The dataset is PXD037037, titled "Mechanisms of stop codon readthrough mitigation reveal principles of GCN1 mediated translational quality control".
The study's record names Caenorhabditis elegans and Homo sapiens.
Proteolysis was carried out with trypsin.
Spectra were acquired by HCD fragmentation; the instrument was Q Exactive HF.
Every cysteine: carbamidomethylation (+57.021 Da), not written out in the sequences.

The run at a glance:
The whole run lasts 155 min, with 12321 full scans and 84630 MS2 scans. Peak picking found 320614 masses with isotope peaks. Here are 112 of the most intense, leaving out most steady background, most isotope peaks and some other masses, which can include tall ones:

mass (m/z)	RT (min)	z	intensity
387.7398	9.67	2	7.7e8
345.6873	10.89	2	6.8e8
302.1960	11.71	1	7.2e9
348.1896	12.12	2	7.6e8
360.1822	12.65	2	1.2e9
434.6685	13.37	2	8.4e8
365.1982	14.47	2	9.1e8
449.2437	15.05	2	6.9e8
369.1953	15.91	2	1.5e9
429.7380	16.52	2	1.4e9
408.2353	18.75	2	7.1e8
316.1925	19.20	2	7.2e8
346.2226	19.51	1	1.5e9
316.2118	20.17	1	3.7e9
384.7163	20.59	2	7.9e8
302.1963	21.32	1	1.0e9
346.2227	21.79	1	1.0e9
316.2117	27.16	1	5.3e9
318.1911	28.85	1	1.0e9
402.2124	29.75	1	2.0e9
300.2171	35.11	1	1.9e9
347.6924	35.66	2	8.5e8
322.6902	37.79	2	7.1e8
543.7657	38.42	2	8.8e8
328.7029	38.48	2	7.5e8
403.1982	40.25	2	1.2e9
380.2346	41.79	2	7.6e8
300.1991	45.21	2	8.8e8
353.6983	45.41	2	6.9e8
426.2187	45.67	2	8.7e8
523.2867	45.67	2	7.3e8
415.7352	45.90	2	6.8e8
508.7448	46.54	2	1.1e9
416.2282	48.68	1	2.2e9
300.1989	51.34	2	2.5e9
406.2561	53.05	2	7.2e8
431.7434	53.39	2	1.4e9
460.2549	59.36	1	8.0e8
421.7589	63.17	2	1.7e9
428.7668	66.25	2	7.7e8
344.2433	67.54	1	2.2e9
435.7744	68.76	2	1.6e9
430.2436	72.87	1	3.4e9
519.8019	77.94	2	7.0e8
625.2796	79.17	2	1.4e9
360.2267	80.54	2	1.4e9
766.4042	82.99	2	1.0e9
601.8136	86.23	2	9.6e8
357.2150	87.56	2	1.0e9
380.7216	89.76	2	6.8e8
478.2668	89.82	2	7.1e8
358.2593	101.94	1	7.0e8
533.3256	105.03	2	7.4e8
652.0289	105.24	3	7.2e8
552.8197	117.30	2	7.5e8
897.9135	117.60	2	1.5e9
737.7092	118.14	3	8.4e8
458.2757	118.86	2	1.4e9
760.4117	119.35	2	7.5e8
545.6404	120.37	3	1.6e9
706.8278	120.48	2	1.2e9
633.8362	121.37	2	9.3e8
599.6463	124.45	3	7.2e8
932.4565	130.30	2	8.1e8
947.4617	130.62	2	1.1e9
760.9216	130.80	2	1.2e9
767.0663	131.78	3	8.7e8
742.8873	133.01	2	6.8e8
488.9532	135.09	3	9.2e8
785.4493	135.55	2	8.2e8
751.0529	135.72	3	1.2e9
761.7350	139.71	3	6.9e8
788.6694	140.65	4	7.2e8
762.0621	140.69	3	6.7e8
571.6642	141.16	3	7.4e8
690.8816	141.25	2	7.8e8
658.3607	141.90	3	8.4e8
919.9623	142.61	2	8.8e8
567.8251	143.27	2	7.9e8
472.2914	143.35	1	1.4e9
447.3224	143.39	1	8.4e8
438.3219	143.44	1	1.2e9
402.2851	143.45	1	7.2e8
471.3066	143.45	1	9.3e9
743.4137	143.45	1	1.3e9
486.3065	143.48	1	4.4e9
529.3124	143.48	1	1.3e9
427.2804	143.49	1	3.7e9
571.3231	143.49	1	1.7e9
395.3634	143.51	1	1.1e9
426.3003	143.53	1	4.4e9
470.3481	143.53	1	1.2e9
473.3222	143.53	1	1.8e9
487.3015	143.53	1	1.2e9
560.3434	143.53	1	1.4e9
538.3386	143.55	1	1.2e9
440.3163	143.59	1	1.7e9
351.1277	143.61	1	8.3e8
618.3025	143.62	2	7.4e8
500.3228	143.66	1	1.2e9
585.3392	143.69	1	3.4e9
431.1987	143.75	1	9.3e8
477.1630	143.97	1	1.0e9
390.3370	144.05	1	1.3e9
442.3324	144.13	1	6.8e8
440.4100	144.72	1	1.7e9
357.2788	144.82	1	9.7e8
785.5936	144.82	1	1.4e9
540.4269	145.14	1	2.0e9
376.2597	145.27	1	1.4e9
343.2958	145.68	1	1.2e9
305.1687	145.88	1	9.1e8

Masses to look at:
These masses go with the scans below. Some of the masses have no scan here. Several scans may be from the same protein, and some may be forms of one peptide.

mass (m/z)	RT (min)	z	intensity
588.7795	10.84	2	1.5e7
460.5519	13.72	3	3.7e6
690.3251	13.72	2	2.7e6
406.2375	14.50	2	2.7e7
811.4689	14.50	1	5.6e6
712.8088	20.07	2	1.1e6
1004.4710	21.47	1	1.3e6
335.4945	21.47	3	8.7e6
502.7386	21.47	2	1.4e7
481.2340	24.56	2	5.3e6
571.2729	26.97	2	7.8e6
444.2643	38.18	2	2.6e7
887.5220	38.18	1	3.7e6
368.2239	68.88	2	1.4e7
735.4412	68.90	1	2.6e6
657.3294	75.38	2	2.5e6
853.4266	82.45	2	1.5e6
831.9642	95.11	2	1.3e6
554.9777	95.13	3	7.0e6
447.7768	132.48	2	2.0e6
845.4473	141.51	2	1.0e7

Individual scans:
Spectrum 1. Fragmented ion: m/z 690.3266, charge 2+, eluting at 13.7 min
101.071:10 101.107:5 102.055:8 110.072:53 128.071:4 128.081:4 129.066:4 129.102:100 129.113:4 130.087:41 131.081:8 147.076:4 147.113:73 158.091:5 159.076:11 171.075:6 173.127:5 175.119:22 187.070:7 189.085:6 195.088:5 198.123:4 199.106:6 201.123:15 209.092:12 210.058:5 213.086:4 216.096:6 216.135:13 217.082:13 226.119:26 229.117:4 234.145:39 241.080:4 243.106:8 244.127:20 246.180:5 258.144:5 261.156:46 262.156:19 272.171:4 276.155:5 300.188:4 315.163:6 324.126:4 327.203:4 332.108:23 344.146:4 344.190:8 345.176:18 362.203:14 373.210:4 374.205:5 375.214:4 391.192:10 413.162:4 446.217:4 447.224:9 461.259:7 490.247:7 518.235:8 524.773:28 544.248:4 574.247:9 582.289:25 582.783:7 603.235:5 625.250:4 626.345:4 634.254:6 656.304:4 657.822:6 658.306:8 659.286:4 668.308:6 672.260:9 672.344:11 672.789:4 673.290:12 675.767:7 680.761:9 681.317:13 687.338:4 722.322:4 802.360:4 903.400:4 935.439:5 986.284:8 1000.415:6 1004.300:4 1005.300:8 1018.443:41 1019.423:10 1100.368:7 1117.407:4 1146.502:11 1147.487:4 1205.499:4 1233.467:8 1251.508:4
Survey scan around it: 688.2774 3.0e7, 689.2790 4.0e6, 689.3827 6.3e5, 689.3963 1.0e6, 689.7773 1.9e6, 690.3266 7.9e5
Ranking: {"TDDLGRGTSDQSK": "99%"}
Protein: Extracellular superoxide dismutase [Cu-Zn] (sod-4, P34461)
Peak identities:
mz,ion
101.071,Q immonium
101.107,K immonium
129.102,y(1)-H2O
129.113,R immonium
130.087,y(1)-NH3
147.113,y(1)
189.085,a(2)
216.135,y(2)-H2O
217.082,b(2)
234.145,y(2)
332.108,b(3)
344.146,int(DDL)
344.190,y(3)-H2O
345.176,y(3)-NH3
362.203,y(3)
524.773,y(10)++
582.289,y(11)++
681.317,prec-H2O++
1018.443,b(10)
1146.502,b(11)

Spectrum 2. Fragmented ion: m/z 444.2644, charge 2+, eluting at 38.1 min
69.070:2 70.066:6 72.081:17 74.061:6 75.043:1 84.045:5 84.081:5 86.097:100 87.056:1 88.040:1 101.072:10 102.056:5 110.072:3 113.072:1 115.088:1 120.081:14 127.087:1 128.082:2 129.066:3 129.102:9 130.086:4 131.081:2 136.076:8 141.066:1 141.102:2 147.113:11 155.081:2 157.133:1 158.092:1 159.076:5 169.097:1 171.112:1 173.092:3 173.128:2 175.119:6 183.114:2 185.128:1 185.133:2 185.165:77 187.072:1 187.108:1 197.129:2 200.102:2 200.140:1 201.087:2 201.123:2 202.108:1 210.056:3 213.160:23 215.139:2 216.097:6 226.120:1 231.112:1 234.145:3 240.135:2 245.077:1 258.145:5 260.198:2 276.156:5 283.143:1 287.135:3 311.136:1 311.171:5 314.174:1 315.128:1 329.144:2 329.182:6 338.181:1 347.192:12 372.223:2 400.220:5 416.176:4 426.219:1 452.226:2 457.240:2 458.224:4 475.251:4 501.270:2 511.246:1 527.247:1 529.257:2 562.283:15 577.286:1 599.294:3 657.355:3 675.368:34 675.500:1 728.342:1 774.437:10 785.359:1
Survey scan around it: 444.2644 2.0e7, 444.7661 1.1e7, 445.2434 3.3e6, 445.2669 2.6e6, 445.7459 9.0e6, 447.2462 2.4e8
Ranking: {"IVLSQAEK": "98%"}
Protein: Uncharacterized protein F13E6.1 (F13E6.1, P55326) (or a close relative)
Peak identities:
mz,ion
72.081,V immonium
84.045,E-H2O immonium
84.081,K-NH3 immonium
86.097,L/I immonium
101.072,Q immonium
102.056,E immonium
129.102,y(1)-H2O
130.086,y(1)-NH3
147.113,y(1)
173.092,int(AE-CO)
173.128,int(LS-CO)
183.114,int(LS-H2O)
185.165,a(2)
200.102,int(QA)
201.087,int(AE)
201.123,int(LS)
213.160,b(2)
216.097,int(SQ)
258.145,y(2)-H2O
276.156,y(2)
287.135,int(SQA)
311.136,int(QAE-H2O)
329.144,int(QAE)
329.182,y(3)-H2O
347.192,y(3)
400.220,int(LSQA)
416.176,int(SQAE)
457.240,y(4)-H2O
458.224,y(4)-NH3
475.251,y(4)
562.283,y(5)
657.355,y(6)-H2O
675.368,y(6)
774.437,y(7)

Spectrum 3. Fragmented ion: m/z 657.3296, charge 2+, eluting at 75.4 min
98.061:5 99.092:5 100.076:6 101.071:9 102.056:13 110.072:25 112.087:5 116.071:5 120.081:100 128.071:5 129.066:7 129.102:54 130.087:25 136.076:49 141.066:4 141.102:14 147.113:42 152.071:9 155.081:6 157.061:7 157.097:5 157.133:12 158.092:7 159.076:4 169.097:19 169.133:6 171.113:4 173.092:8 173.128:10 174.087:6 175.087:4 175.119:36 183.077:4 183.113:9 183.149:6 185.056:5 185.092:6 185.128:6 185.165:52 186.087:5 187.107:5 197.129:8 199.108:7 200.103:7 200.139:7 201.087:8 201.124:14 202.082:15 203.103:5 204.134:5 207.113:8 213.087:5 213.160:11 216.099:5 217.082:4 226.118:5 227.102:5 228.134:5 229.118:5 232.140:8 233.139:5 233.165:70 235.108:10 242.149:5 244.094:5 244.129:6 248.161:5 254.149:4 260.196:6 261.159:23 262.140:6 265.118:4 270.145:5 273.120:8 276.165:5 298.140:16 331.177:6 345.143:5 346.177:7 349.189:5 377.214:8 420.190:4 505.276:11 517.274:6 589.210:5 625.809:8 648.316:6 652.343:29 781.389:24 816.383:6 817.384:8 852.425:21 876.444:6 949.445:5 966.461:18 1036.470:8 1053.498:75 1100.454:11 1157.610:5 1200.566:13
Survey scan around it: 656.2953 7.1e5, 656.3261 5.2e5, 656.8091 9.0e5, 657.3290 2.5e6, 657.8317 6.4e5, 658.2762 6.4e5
Ranking: {"IFSNAEFQTTR": "99%"}
Protein: Calpain catalytic domain-containing protein (clp-7, Q9N4B1)
Peak identities:
mz,ion
101.071,Q immonium
102.056,E immonium
112.087,R-NH3 immonium
120.081,F immonium
158.092,y(1)-NH3
175.119,y(1)
233.165,a(2)
261.159,b(2)
273.120,int(SNA)
276.165,y(2)
377.214,y(3)
420.190,int(FSNA)
505.276,y(4)
648.316,prec-H2O++
652.343,y(5)
781.389,y(6)
852.425,y(7)
949.445,y(8)-NH3
966.461,y(8)
1036.470,y(9)-NH3
1053.498,y(9)
1200.566,y(10)

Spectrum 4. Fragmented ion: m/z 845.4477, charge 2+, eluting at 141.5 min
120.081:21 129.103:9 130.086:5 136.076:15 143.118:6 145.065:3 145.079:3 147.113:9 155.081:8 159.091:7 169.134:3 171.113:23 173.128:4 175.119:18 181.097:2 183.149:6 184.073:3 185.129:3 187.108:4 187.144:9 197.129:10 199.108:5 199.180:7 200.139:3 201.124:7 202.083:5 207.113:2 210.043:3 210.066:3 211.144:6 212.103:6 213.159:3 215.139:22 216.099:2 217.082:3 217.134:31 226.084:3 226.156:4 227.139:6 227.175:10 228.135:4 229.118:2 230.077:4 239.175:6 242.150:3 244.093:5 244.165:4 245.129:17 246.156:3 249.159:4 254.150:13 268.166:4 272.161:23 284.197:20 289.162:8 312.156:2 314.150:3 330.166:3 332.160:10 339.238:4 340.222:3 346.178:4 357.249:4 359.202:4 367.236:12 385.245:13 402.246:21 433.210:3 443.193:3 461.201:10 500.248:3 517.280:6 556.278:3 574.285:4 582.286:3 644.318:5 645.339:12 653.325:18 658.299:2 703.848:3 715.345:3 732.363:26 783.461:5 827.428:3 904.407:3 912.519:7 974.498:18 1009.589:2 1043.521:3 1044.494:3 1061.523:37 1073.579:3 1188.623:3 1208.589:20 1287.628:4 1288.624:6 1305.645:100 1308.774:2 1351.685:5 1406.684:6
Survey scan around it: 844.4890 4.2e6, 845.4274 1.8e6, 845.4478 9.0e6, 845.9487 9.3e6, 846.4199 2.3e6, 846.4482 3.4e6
Ranking: {"LGLTPFSELSQDINR": "99%"}
Protein: Uncharacterized protein F13E6.1 (F13E6.1, P55326)
Peak identities:
mz,ion
120.081,F immonium
143.118,a(2)
171.113,b(2)
173.128,int(LS-CO)
175.119,y(1)
181.097,int(TP-H2O)
187.144,int(LT-CO)
197.129,int(LT-H2O)
199.108,int(TP)
200.139,int(IN-CO)
201.124,int(LS)
215.139,int(LT)
216.099,int(SQ)
217.082,int(SE)
217.134,int(PF-CO)
228.135,int(IN)
229.118,int(DI)
244.093,int(QD)
245.129,int(PF)
254.150,int(GLT-H2O)
272.161,int(GLT)
284.197,b(3)
289.162,y(2)
312.156,int(SEL-H2O)
314.150,int(PFS-H2O)
330.166,int(SEL)
332.160,int(PFS)
346.178,int(TPF)
357.249,a(4)
367.236,b(4)-H2O
385.245,b(4)
402.246,y(3)
433.210,int(TPFS)
461.201,int(PFSE)
500.248,y(4)-NH3
574.285,int(PFSEL)
644.318,y(11)-H2O++
653.325,y(11)++
703.848,y(12)++
732.363,y(6)
827.428,b(8)-H2O
974.498,y(8)
1043.521,y(9)-H2O
1044.494,y(9)-NH3
1061.523,y(9)
1208.589,y(10)
1287.628,y(11)-H2O
1288.624,y(11)-H2O isotope
1305.645,y(11)
1406.684,y(12)

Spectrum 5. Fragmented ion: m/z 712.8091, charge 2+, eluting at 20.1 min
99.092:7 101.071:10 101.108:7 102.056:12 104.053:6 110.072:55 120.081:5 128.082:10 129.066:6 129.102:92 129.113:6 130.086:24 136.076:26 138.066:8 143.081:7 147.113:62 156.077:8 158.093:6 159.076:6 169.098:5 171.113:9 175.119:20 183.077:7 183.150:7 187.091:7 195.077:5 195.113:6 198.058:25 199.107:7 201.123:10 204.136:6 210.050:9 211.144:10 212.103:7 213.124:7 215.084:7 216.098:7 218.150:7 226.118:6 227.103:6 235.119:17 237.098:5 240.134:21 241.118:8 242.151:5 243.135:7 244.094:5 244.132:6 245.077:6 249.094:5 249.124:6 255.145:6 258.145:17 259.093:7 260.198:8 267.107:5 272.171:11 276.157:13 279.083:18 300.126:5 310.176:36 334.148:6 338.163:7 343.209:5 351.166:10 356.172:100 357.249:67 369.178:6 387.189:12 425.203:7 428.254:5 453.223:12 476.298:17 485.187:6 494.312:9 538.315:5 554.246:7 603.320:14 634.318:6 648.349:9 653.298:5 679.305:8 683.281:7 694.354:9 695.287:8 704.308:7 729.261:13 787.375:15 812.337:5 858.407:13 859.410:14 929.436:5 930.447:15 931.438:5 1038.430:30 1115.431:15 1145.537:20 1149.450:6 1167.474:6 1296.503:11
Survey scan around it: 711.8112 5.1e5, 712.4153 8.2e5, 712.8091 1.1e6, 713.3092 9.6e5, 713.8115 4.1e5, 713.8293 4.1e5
Ranking: {"KEEPEEEEDYK": "99%"}
Protein: Bromo domain-containing protein (swsn-9, Q17581)
Peak identities:
mz,ion
101.108,a(1)
102.056,E immonium
129.102,y(1)-H2O
130.086,y(1)-NH3
136.076,Y immonium
147.113,y(1)
240.134,b(2)-H2O
241.118,b(2)-NH3
258.145,b(2)
310.176,y(2)
369.178,b(3)-H2O
387.189,b(3)
425.203,y(3)
485.187,int(EEPE)
554.246,y(4)
683.281,y(5)
729.261,int(PEEEED)
812.337,y(6)
1038.430,y(8)
1115.431,b(9)
1149.450,y(9)-H2O
1167.474,y(9)
1296.503,y(10)

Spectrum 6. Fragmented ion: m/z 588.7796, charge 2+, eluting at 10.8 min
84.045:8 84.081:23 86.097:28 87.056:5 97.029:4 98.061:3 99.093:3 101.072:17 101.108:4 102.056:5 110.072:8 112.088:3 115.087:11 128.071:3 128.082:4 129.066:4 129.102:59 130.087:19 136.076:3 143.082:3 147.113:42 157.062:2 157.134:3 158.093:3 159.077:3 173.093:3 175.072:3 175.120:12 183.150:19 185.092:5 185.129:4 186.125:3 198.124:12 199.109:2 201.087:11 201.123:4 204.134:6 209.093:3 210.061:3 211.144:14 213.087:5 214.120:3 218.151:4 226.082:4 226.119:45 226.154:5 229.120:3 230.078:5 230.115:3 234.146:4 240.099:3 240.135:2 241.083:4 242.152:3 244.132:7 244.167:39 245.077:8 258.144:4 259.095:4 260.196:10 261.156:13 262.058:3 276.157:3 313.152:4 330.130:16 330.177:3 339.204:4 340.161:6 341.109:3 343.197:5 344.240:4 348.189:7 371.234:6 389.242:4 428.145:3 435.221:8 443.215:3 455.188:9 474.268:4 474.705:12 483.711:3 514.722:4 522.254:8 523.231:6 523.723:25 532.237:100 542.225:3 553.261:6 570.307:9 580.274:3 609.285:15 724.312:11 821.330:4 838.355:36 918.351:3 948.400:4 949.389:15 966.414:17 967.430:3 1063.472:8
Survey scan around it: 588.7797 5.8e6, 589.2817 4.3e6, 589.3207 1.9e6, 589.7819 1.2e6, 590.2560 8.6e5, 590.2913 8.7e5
Ranking: {"LPQNDSSSSNK": "99%"}
Protein: Uncharacterized protein F13E6.1 (F13E6.1, P55326)
Peak identities:
mz,ion
84.045,Q-NH3 immonium
84.081,K-NH3 immonium
86.097,L/I immonium
87.056,N immonium
101.072,Q immonium
101.108,K immonium
129.102,y(1)-H2O
130.087,y(1)-NH3
147.113,y(1)
157.062,int(SS-H2O)
175.072,int(SS)
183.150,a(2)
198.124,int(PQ-CO)
211.144,b(2)
226.119,int(PQ)
230.078,int(ND)
244.132,y(2)-NH3
261.156,y(2)
330.177,y(3)-H2O
339.204,b(3)
340.161,int(PQN)
348.189,y(3)
435.221,y(4)
455.188,int(PQND)
474.705,y(9)-H2O++
483.711,y(9)++
522.254,y(5)
523.231,y(10)-H2O++
523.723,y(10)-NH3++
532.237,y(10)++
542.225,int(PQNDS)
609.285,y(6)
724.312,y(7)
821.330,y(8)-NH3
838.355,y(8)
948.400,y(9)-H2O
949.389,y(9)-NH3
966.414,y(9)
1063.472,y(10)

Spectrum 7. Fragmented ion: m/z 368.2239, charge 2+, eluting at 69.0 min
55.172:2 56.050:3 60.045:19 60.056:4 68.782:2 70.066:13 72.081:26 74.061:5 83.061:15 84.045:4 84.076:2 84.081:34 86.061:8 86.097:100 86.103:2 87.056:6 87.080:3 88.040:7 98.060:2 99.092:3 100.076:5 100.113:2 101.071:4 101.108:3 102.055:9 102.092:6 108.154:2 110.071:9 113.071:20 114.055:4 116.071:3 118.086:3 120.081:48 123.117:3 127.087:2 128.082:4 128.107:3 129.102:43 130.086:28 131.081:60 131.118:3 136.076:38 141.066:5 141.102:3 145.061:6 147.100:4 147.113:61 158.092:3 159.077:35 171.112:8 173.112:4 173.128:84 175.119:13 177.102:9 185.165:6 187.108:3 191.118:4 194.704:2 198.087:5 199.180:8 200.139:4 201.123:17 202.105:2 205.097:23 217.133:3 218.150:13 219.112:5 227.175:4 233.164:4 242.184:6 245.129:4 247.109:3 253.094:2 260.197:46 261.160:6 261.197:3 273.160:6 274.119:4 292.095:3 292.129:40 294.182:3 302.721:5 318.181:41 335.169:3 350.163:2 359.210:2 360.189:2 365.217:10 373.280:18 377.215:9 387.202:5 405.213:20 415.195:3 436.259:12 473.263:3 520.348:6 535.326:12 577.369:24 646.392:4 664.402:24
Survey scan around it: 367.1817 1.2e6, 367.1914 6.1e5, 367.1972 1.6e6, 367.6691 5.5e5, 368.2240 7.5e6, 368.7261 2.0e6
Ranking: {"ASGFLLK": "95%"}
Protein: Probable phosphoglycerate kinase (pgk-1, P91427)
Peak identities:
mz,ion
60.045,S immonium
84.081,K-NH3 immonium
86.097,L/I immonium
101.108,K immonium
120.081,F immonium
129.102,y(1)-H2O
130.086,y(1)-NH3
131.081,a(2)
141.066,b(2)-H2O
147.113,y(1)
159.077,b(2)
198.087,b(3)-H2O
242.184,y(2)-H2O
260.197,y(2)
274.119,int(SGF-H2O)
292.129,int(SGF)
318.181,int(GFL)
373.280,y(3)
405.213,int(SGFL)
520.348,y(4)
577.369,y(5)
646.392,y(6)-H2O
664.402,y(6)

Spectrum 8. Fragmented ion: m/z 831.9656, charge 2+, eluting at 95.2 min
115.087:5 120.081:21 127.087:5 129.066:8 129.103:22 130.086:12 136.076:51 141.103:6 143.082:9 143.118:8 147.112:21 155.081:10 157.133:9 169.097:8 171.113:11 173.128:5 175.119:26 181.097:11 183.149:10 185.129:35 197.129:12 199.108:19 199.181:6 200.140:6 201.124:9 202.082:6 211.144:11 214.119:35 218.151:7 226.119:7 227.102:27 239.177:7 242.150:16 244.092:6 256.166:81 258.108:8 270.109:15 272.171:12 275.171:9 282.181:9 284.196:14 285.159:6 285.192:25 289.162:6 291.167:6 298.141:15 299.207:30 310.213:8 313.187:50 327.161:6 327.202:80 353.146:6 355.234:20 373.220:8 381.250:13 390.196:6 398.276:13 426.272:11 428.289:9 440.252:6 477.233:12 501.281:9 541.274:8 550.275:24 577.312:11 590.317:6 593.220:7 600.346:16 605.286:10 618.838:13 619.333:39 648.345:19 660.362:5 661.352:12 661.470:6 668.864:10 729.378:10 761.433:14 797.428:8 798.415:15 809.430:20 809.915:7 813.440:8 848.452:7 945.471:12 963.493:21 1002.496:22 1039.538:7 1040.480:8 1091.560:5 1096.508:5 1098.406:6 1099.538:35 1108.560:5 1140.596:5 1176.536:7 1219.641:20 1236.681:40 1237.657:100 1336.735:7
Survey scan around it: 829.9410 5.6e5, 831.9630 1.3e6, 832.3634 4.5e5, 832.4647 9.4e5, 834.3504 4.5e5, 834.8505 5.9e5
Ranking: {"IAAAVPTIQHALSN[+0.9840]GAK": "98%"}
Protein: Probable phosphoglycerate kinase (pgk-1, P91427)
Peak identities:
mz,ion
129.103,y(1)-H2O
130.086,y(1)-NH3
147.112,y(1)
157.133,a(2)
185.129,b(2)
200.140,y(2)-H2O
201.124,y(2)-NH3
214.119,int(AAA)
218.151,y(2)
242.150,int(AAV)
244.092,int(N[+0.9840]GA)
256.166,b(3)
275.171,y(3)
299.207,a(4)
313.187,int(AAAV)
327.202,b(4)
390.196,y(4)
398.276,a(5)
426.272,b(5)
440.252,int(PTIQ)
477.233,y(5)
577.312,int(PTIQH)
590.317,y(6)
619.333,y(12)++
648.345,int(PTIQHA)
660.362,y(13)-NH3++
661.352,y(7)
668.864,y(13)++
798.415,y(8)
1039.538,y(10)
1140.596,y(11)
1219.641,y(12)-H2O
1237.657,y(12)
1336.735,y(13)

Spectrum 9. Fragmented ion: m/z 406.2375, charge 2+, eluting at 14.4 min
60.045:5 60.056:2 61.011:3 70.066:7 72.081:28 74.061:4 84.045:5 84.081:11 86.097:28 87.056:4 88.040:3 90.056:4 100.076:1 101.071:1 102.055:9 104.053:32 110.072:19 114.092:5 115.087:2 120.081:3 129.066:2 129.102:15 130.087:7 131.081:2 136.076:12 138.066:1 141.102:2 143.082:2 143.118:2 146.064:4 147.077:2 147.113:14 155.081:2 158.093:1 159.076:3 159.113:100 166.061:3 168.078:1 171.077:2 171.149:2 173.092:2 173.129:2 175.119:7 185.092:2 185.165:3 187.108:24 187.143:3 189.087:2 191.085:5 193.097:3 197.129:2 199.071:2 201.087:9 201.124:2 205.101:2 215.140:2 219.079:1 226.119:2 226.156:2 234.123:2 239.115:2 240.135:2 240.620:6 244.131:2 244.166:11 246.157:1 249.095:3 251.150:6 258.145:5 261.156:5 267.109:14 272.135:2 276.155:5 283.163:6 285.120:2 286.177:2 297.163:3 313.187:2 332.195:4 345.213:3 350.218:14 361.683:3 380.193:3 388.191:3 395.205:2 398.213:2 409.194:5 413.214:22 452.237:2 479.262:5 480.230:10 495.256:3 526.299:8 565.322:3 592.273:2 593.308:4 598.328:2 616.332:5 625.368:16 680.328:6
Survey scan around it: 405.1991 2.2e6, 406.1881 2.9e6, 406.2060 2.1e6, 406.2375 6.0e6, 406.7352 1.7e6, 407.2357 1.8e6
Ranking: {"SVVIHEK": "98%"}
Protein: Extracellular superoxide dismutase [Cu-Zn] (sod-4, P34461)
Peak identities:
mz,ion
60.045,a(1)
72.081,V immonium
84.045,E-H2O immonium
84.081,K-NH3 immonium
86.097,L/I immonium
102.055,E immonium
110.072,H immonium
129.102,y(1)-H2O
130.087,y(1)-NH3
147.113,y(1)
159.113,a(2)
187.108,b(2)
239.115,int(HE-CO)
251.150,int(IH)
258.145,y(2)-H2O
267.109,int(HE)
276.155,y(2)
286.177,b(3)
313.187,y(5)++
350.218,int(VIH)
380.193,int(IHE)
395.205,y(3)-H2O
413.214,y(3)
479.262,int(VIHE)
526.299,y(4)
625.368,y(5)

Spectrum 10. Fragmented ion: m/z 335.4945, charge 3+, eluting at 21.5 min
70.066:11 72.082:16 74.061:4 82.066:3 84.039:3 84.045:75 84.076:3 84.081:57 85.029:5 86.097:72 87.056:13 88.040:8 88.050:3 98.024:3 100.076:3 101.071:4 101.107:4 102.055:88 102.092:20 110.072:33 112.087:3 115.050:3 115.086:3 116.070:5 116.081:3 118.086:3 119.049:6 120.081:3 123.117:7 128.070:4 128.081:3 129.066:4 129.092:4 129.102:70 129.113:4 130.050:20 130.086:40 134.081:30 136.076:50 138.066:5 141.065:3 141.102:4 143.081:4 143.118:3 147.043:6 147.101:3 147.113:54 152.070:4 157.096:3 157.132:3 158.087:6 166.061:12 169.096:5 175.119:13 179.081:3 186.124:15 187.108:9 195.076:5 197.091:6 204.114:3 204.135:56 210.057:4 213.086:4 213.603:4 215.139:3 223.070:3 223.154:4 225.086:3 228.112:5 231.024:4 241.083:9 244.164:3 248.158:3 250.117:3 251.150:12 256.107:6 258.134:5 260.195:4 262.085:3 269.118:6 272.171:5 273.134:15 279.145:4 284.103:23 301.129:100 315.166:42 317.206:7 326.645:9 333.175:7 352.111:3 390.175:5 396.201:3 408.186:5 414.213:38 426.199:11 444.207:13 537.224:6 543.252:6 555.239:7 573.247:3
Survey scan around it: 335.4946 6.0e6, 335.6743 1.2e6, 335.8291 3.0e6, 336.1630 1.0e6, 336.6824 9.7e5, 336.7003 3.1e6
Ranking: {"YHLEEEGK": "99%"}
Protein: Probable phosphoglycerate kinase (pgk-1, P91427)
Peak identities:
mz,ion
74.061,y(1)++
84.045,E-H2O immonium
84.081,K-NH3 immonium
86.097,L/I immonium
101.107,K immonium
102.055,E immonium
110.072,H immonium
129.102,y(1)-H2O
130.086,y(1)-NH3
136.076,Y immonium
147.113,y(1)
158.087,y(3)-H2O++
186.124,y(2)-H2O
187.108,y(2)-NH3
204.135,y(2)
223.154,int(HL-CO)
251.150,int(HL)
273.134,a(2)
301.129,b(2)
315.166,y(3)-H2O
333.175,y(3)
396.201,b(3)-H2O
414.213,b(3)
444.207,y(4)-H2O
543.252,b(4)
573.247,y(5)-H2O

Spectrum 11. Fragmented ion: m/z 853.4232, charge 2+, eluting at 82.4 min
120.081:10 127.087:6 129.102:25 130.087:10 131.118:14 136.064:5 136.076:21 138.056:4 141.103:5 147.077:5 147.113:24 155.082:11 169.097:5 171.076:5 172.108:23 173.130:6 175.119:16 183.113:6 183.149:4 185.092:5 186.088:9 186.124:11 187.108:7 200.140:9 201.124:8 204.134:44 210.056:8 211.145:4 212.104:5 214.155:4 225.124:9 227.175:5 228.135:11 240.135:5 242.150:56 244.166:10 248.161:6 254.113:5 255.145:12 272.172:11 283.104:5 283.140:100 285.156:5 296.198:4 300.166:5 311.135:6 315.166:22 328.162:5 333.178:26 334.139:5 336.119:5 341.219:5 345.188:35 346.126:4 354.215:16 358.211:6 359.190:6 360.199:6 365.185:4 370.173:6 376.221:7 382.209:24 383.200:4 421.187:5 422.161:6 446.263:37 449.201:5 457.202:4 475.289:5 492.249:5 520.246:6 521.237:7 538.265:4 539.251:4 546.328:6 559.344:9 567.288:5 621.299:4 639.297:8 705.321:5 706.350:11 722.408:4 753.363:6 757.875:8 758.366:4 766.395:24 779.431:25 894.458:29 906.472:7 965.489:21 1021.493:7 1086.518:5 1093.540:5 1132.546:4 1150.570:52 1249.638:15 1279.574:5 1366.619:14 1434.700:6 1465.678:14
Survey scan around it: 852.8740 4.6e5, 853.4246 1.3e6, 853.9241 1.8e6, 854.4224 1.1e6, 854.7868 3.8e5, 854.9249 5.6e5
Ranking: no reliable match

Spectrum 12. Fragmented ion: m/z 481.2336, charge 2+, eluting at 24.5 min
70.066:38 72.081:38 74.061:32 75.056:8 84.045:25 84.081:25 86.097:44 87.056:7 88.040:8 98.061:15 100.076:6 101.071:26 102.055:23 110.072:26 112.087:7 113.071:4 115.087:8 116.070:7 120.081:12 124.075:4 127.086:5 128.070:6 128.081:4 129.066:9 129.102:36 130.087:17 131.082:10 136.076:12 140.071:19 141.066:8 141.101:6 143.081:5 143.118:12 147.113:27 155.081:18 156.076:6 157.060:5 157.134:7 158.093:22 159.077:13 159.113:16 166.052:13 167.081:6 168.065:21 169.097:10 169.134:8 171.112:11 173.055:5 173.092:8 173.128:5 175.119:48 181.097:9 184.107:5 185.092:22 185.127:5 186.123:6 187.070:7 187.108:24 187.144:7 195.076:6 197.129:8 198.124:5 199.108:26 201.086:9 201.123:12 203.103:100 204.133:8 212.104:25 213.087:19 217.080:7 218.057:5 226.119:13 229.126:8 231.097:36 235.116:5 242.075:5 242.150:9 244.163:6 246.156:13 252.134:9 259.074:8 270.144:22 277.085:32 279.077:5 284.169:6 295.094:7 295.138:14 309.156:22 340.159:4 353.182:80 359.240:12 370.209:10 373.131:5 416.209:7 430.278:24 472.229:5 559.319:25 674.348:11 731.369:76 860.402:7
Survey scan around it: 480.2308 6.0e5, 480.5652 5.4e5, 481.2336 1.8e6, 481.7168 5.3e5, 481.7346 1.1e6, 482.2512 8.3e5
Ranking: {"TEGDEALAR": "99%"}
Protein: Arsenite inducible RNA associated protein (Aip-1) (aip-1, Q6R023)
Peak identities:
mz,ion
74.061,a(1)
84.045,E-H2O immonium
86.097,L/I immonium
88.040,D immonium
102.055,E immonium
112.087,R-NH3 immonium
158.093,y(1)-NH3
175.119,y(1)
203.103,a(2)
213.087,b(2)-H2O
231.097,b(2)
246.156,y(2)
359.240,y(3)
430.278,y(4)
472.229,prec-H2O++
559.319,y(5)
674.348,y(6)
731.369,y(7)

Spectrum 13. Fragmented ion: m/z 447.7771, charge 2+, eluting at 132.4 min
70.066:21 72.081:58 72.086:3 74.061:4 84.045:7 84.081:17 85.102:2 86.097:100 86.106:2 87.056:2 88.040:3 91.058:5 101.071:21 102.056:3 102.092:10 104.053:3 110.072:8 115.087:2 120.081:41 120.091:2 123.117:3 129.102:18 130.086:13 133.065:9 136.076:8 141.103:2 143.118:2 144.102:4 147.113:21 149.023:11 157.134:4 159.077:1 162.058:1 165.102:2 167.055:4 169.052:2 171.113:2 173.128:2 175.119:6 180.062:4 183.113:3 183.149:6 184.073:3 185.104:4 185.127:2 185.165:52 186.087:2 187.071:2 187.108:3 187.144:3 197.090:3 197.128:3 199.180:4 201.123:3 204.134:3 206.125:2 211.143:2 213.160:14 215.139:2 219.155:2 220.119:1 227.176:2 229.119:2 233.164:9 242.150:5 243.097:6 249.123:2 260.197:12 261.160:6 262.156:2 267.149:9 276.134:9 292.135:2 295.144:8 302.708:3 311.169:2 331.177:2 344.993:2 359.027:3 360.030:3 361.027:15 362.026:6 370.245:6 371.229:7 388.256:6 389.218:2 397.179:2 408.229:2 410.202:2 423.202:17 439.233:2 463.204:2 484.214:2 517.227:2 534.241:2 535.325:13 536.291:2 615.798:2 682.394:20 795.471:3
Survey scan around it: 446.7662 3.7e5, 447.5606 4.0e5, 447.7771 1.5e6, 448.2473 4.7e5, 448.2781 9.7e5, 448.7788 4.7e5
Ranking: {"VLFFQLK": "99%"}
Protein: Protein AAR2 homolog (F10B5.2, Q09305)
Peak identities:
mz,ion
72.081,V immonium
84.045,Q-NH3 immonium
84.081,K-NH3 immonium
86.097,L/I immonium
101.071,Q immonium
120.081,F immonium
129.102,y(1)-H2O
130.086,y(1)-NH3
147.113,y(1)
185.165,a(2)
213.160,b(2)
233.164,int(LF-CO)
242.150,int(QL)
260.197,y(2)
261.160,int(LF)
267.149,int(FF-CO)
276.134,int(FQ)
295.144,int(FF)
370.245,y(3)-H2O
371.229,y(3)-NH3
388.256,y(3)
389.218,int(FQL)
408.229,int(LFF)
423.202,int(FFQ)
535.325,y(4)
682.394,y(5)
795.471,y(6)

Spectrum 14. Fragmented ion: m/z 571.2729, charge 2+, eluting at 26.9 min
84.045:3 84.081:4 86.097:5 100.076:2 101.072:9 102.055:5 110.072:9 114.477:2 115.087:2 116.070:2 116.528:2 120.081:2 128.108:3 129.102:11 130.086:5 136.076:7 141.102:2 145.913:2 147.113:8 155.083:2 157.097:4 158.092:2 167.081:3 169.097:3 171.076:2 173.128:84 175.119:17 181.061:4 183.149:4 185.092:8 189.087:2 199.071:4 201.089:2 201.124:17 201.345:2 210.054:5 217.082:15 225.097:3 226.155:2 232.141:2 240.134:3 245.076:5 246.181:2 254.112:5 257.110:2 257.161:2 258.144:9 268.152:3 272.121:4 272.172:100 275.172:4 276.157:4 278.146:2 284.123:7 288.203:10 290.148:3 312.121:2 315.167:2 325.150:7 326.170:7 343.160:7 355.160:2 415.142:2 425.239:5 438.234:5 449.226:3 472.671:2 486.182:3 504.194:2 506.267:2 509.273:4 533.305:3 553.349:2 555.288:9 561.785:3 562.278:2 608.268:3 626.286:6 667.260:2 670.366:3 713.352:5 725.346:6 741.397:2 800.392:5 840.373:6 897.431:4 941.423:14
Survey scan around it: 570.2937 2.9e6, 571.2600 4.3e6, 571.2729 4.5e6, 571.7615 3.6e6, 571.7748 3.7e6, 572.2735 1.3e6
Ranking: {"TVTDTDAYQK": "99%"}
Protein: Uncharacterized protein F13E6.1 (F13E6.1, P55326)
Peak identities:
mz,ion
84.045,Q-NH3 immonium
84.081,K-NH3 immonium
101.072,Q immonium
129.102,y(1)-H2O
130.086,y(1)-NH3
136.076,Y immonium
147.113,y(1)
173.128,a(2)
201.124,b(2)
257.161,y(2)-H2O
258.144,y(2)-NH3
275.172,y(2)
438.234,y(3)
509.273,y(4)
725.346,y(6)
840.373,y(7)
941.423,y(8)

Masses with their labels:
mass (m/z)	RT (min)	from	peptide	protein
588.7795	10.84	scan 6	LPQNDSSSSNK	F13E6.1
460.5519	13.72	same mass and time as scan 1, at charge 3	TDDLGRGTSDQSK	sod-4
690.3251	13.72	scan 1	TDDLGRGTSDQSK	sod-4
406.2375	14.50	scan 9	SVVIHEK	sod-4
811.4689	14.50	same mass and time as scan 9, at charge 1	SVVIHEK	sod-4
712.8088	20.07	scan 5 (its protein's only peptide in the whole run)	KEEPEEEEDYK	swsn-9 (rests on one peptide)
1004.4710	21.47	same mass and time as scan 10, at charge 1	YHLEEEGK	pgk-1
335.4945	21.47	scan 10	YHLEEEGK	pgk-1
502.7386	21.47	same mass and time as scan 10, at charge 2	YHLEEEGK	pgk-1
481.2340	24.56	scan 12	TEGDEALAR	aip-1
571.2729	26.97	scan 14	TVTDTDAYQK	F13E6.1
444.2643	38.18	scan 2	IVLSQAEK	F13E6.1 (or a close relative)
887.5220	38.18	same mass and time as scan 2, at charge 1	IVLSQAEK	F13E6.1 (or a close relative)
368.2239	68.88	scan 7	ASGFLLK	pgk-1
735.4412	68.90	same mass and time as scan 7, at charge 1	ASGFLLK	pgk-1
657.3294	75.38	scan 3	IFSNAEFQTTR	clp-7
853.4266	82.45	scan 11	unknown	-
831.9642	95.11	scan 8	IAAAVPTIQHALSN[+0.9840]GAK	pgk-1
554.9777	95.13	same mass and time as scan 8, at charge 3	IAAAVPTIQHALSN[+0.9840]GAK	pgk-1
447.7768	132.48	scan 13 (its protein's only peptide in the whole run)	VLFFQLK	F10B5.2 (rests on one peptide)
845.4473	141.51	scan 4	LGLTPFSELSQDINR	F13E6.1

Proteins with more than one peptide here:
- Scans 1 and 9: 2 peptides of Extracellular superoxide dismutase [Cu-Zn] (sod-4, P34461). These scans cover residues 140-159 of its 221 residues.
- Scans 2, 4, 6 and 14: 4 peptides of Uncharacterized protein F13E6.1 (F13E6.1, P55326). These scans cover residues 43-61, 96-110 and 114-123 of its 195 residues. 1 of the peptides could also come from a close relative.
- Scans 7, 8 and 10: 3 peptides of Probable phosphoglycerate kinase (pgk-1, P91427). These scans cover residues 40-56, 123-130 and 184-190 of its 417 residues.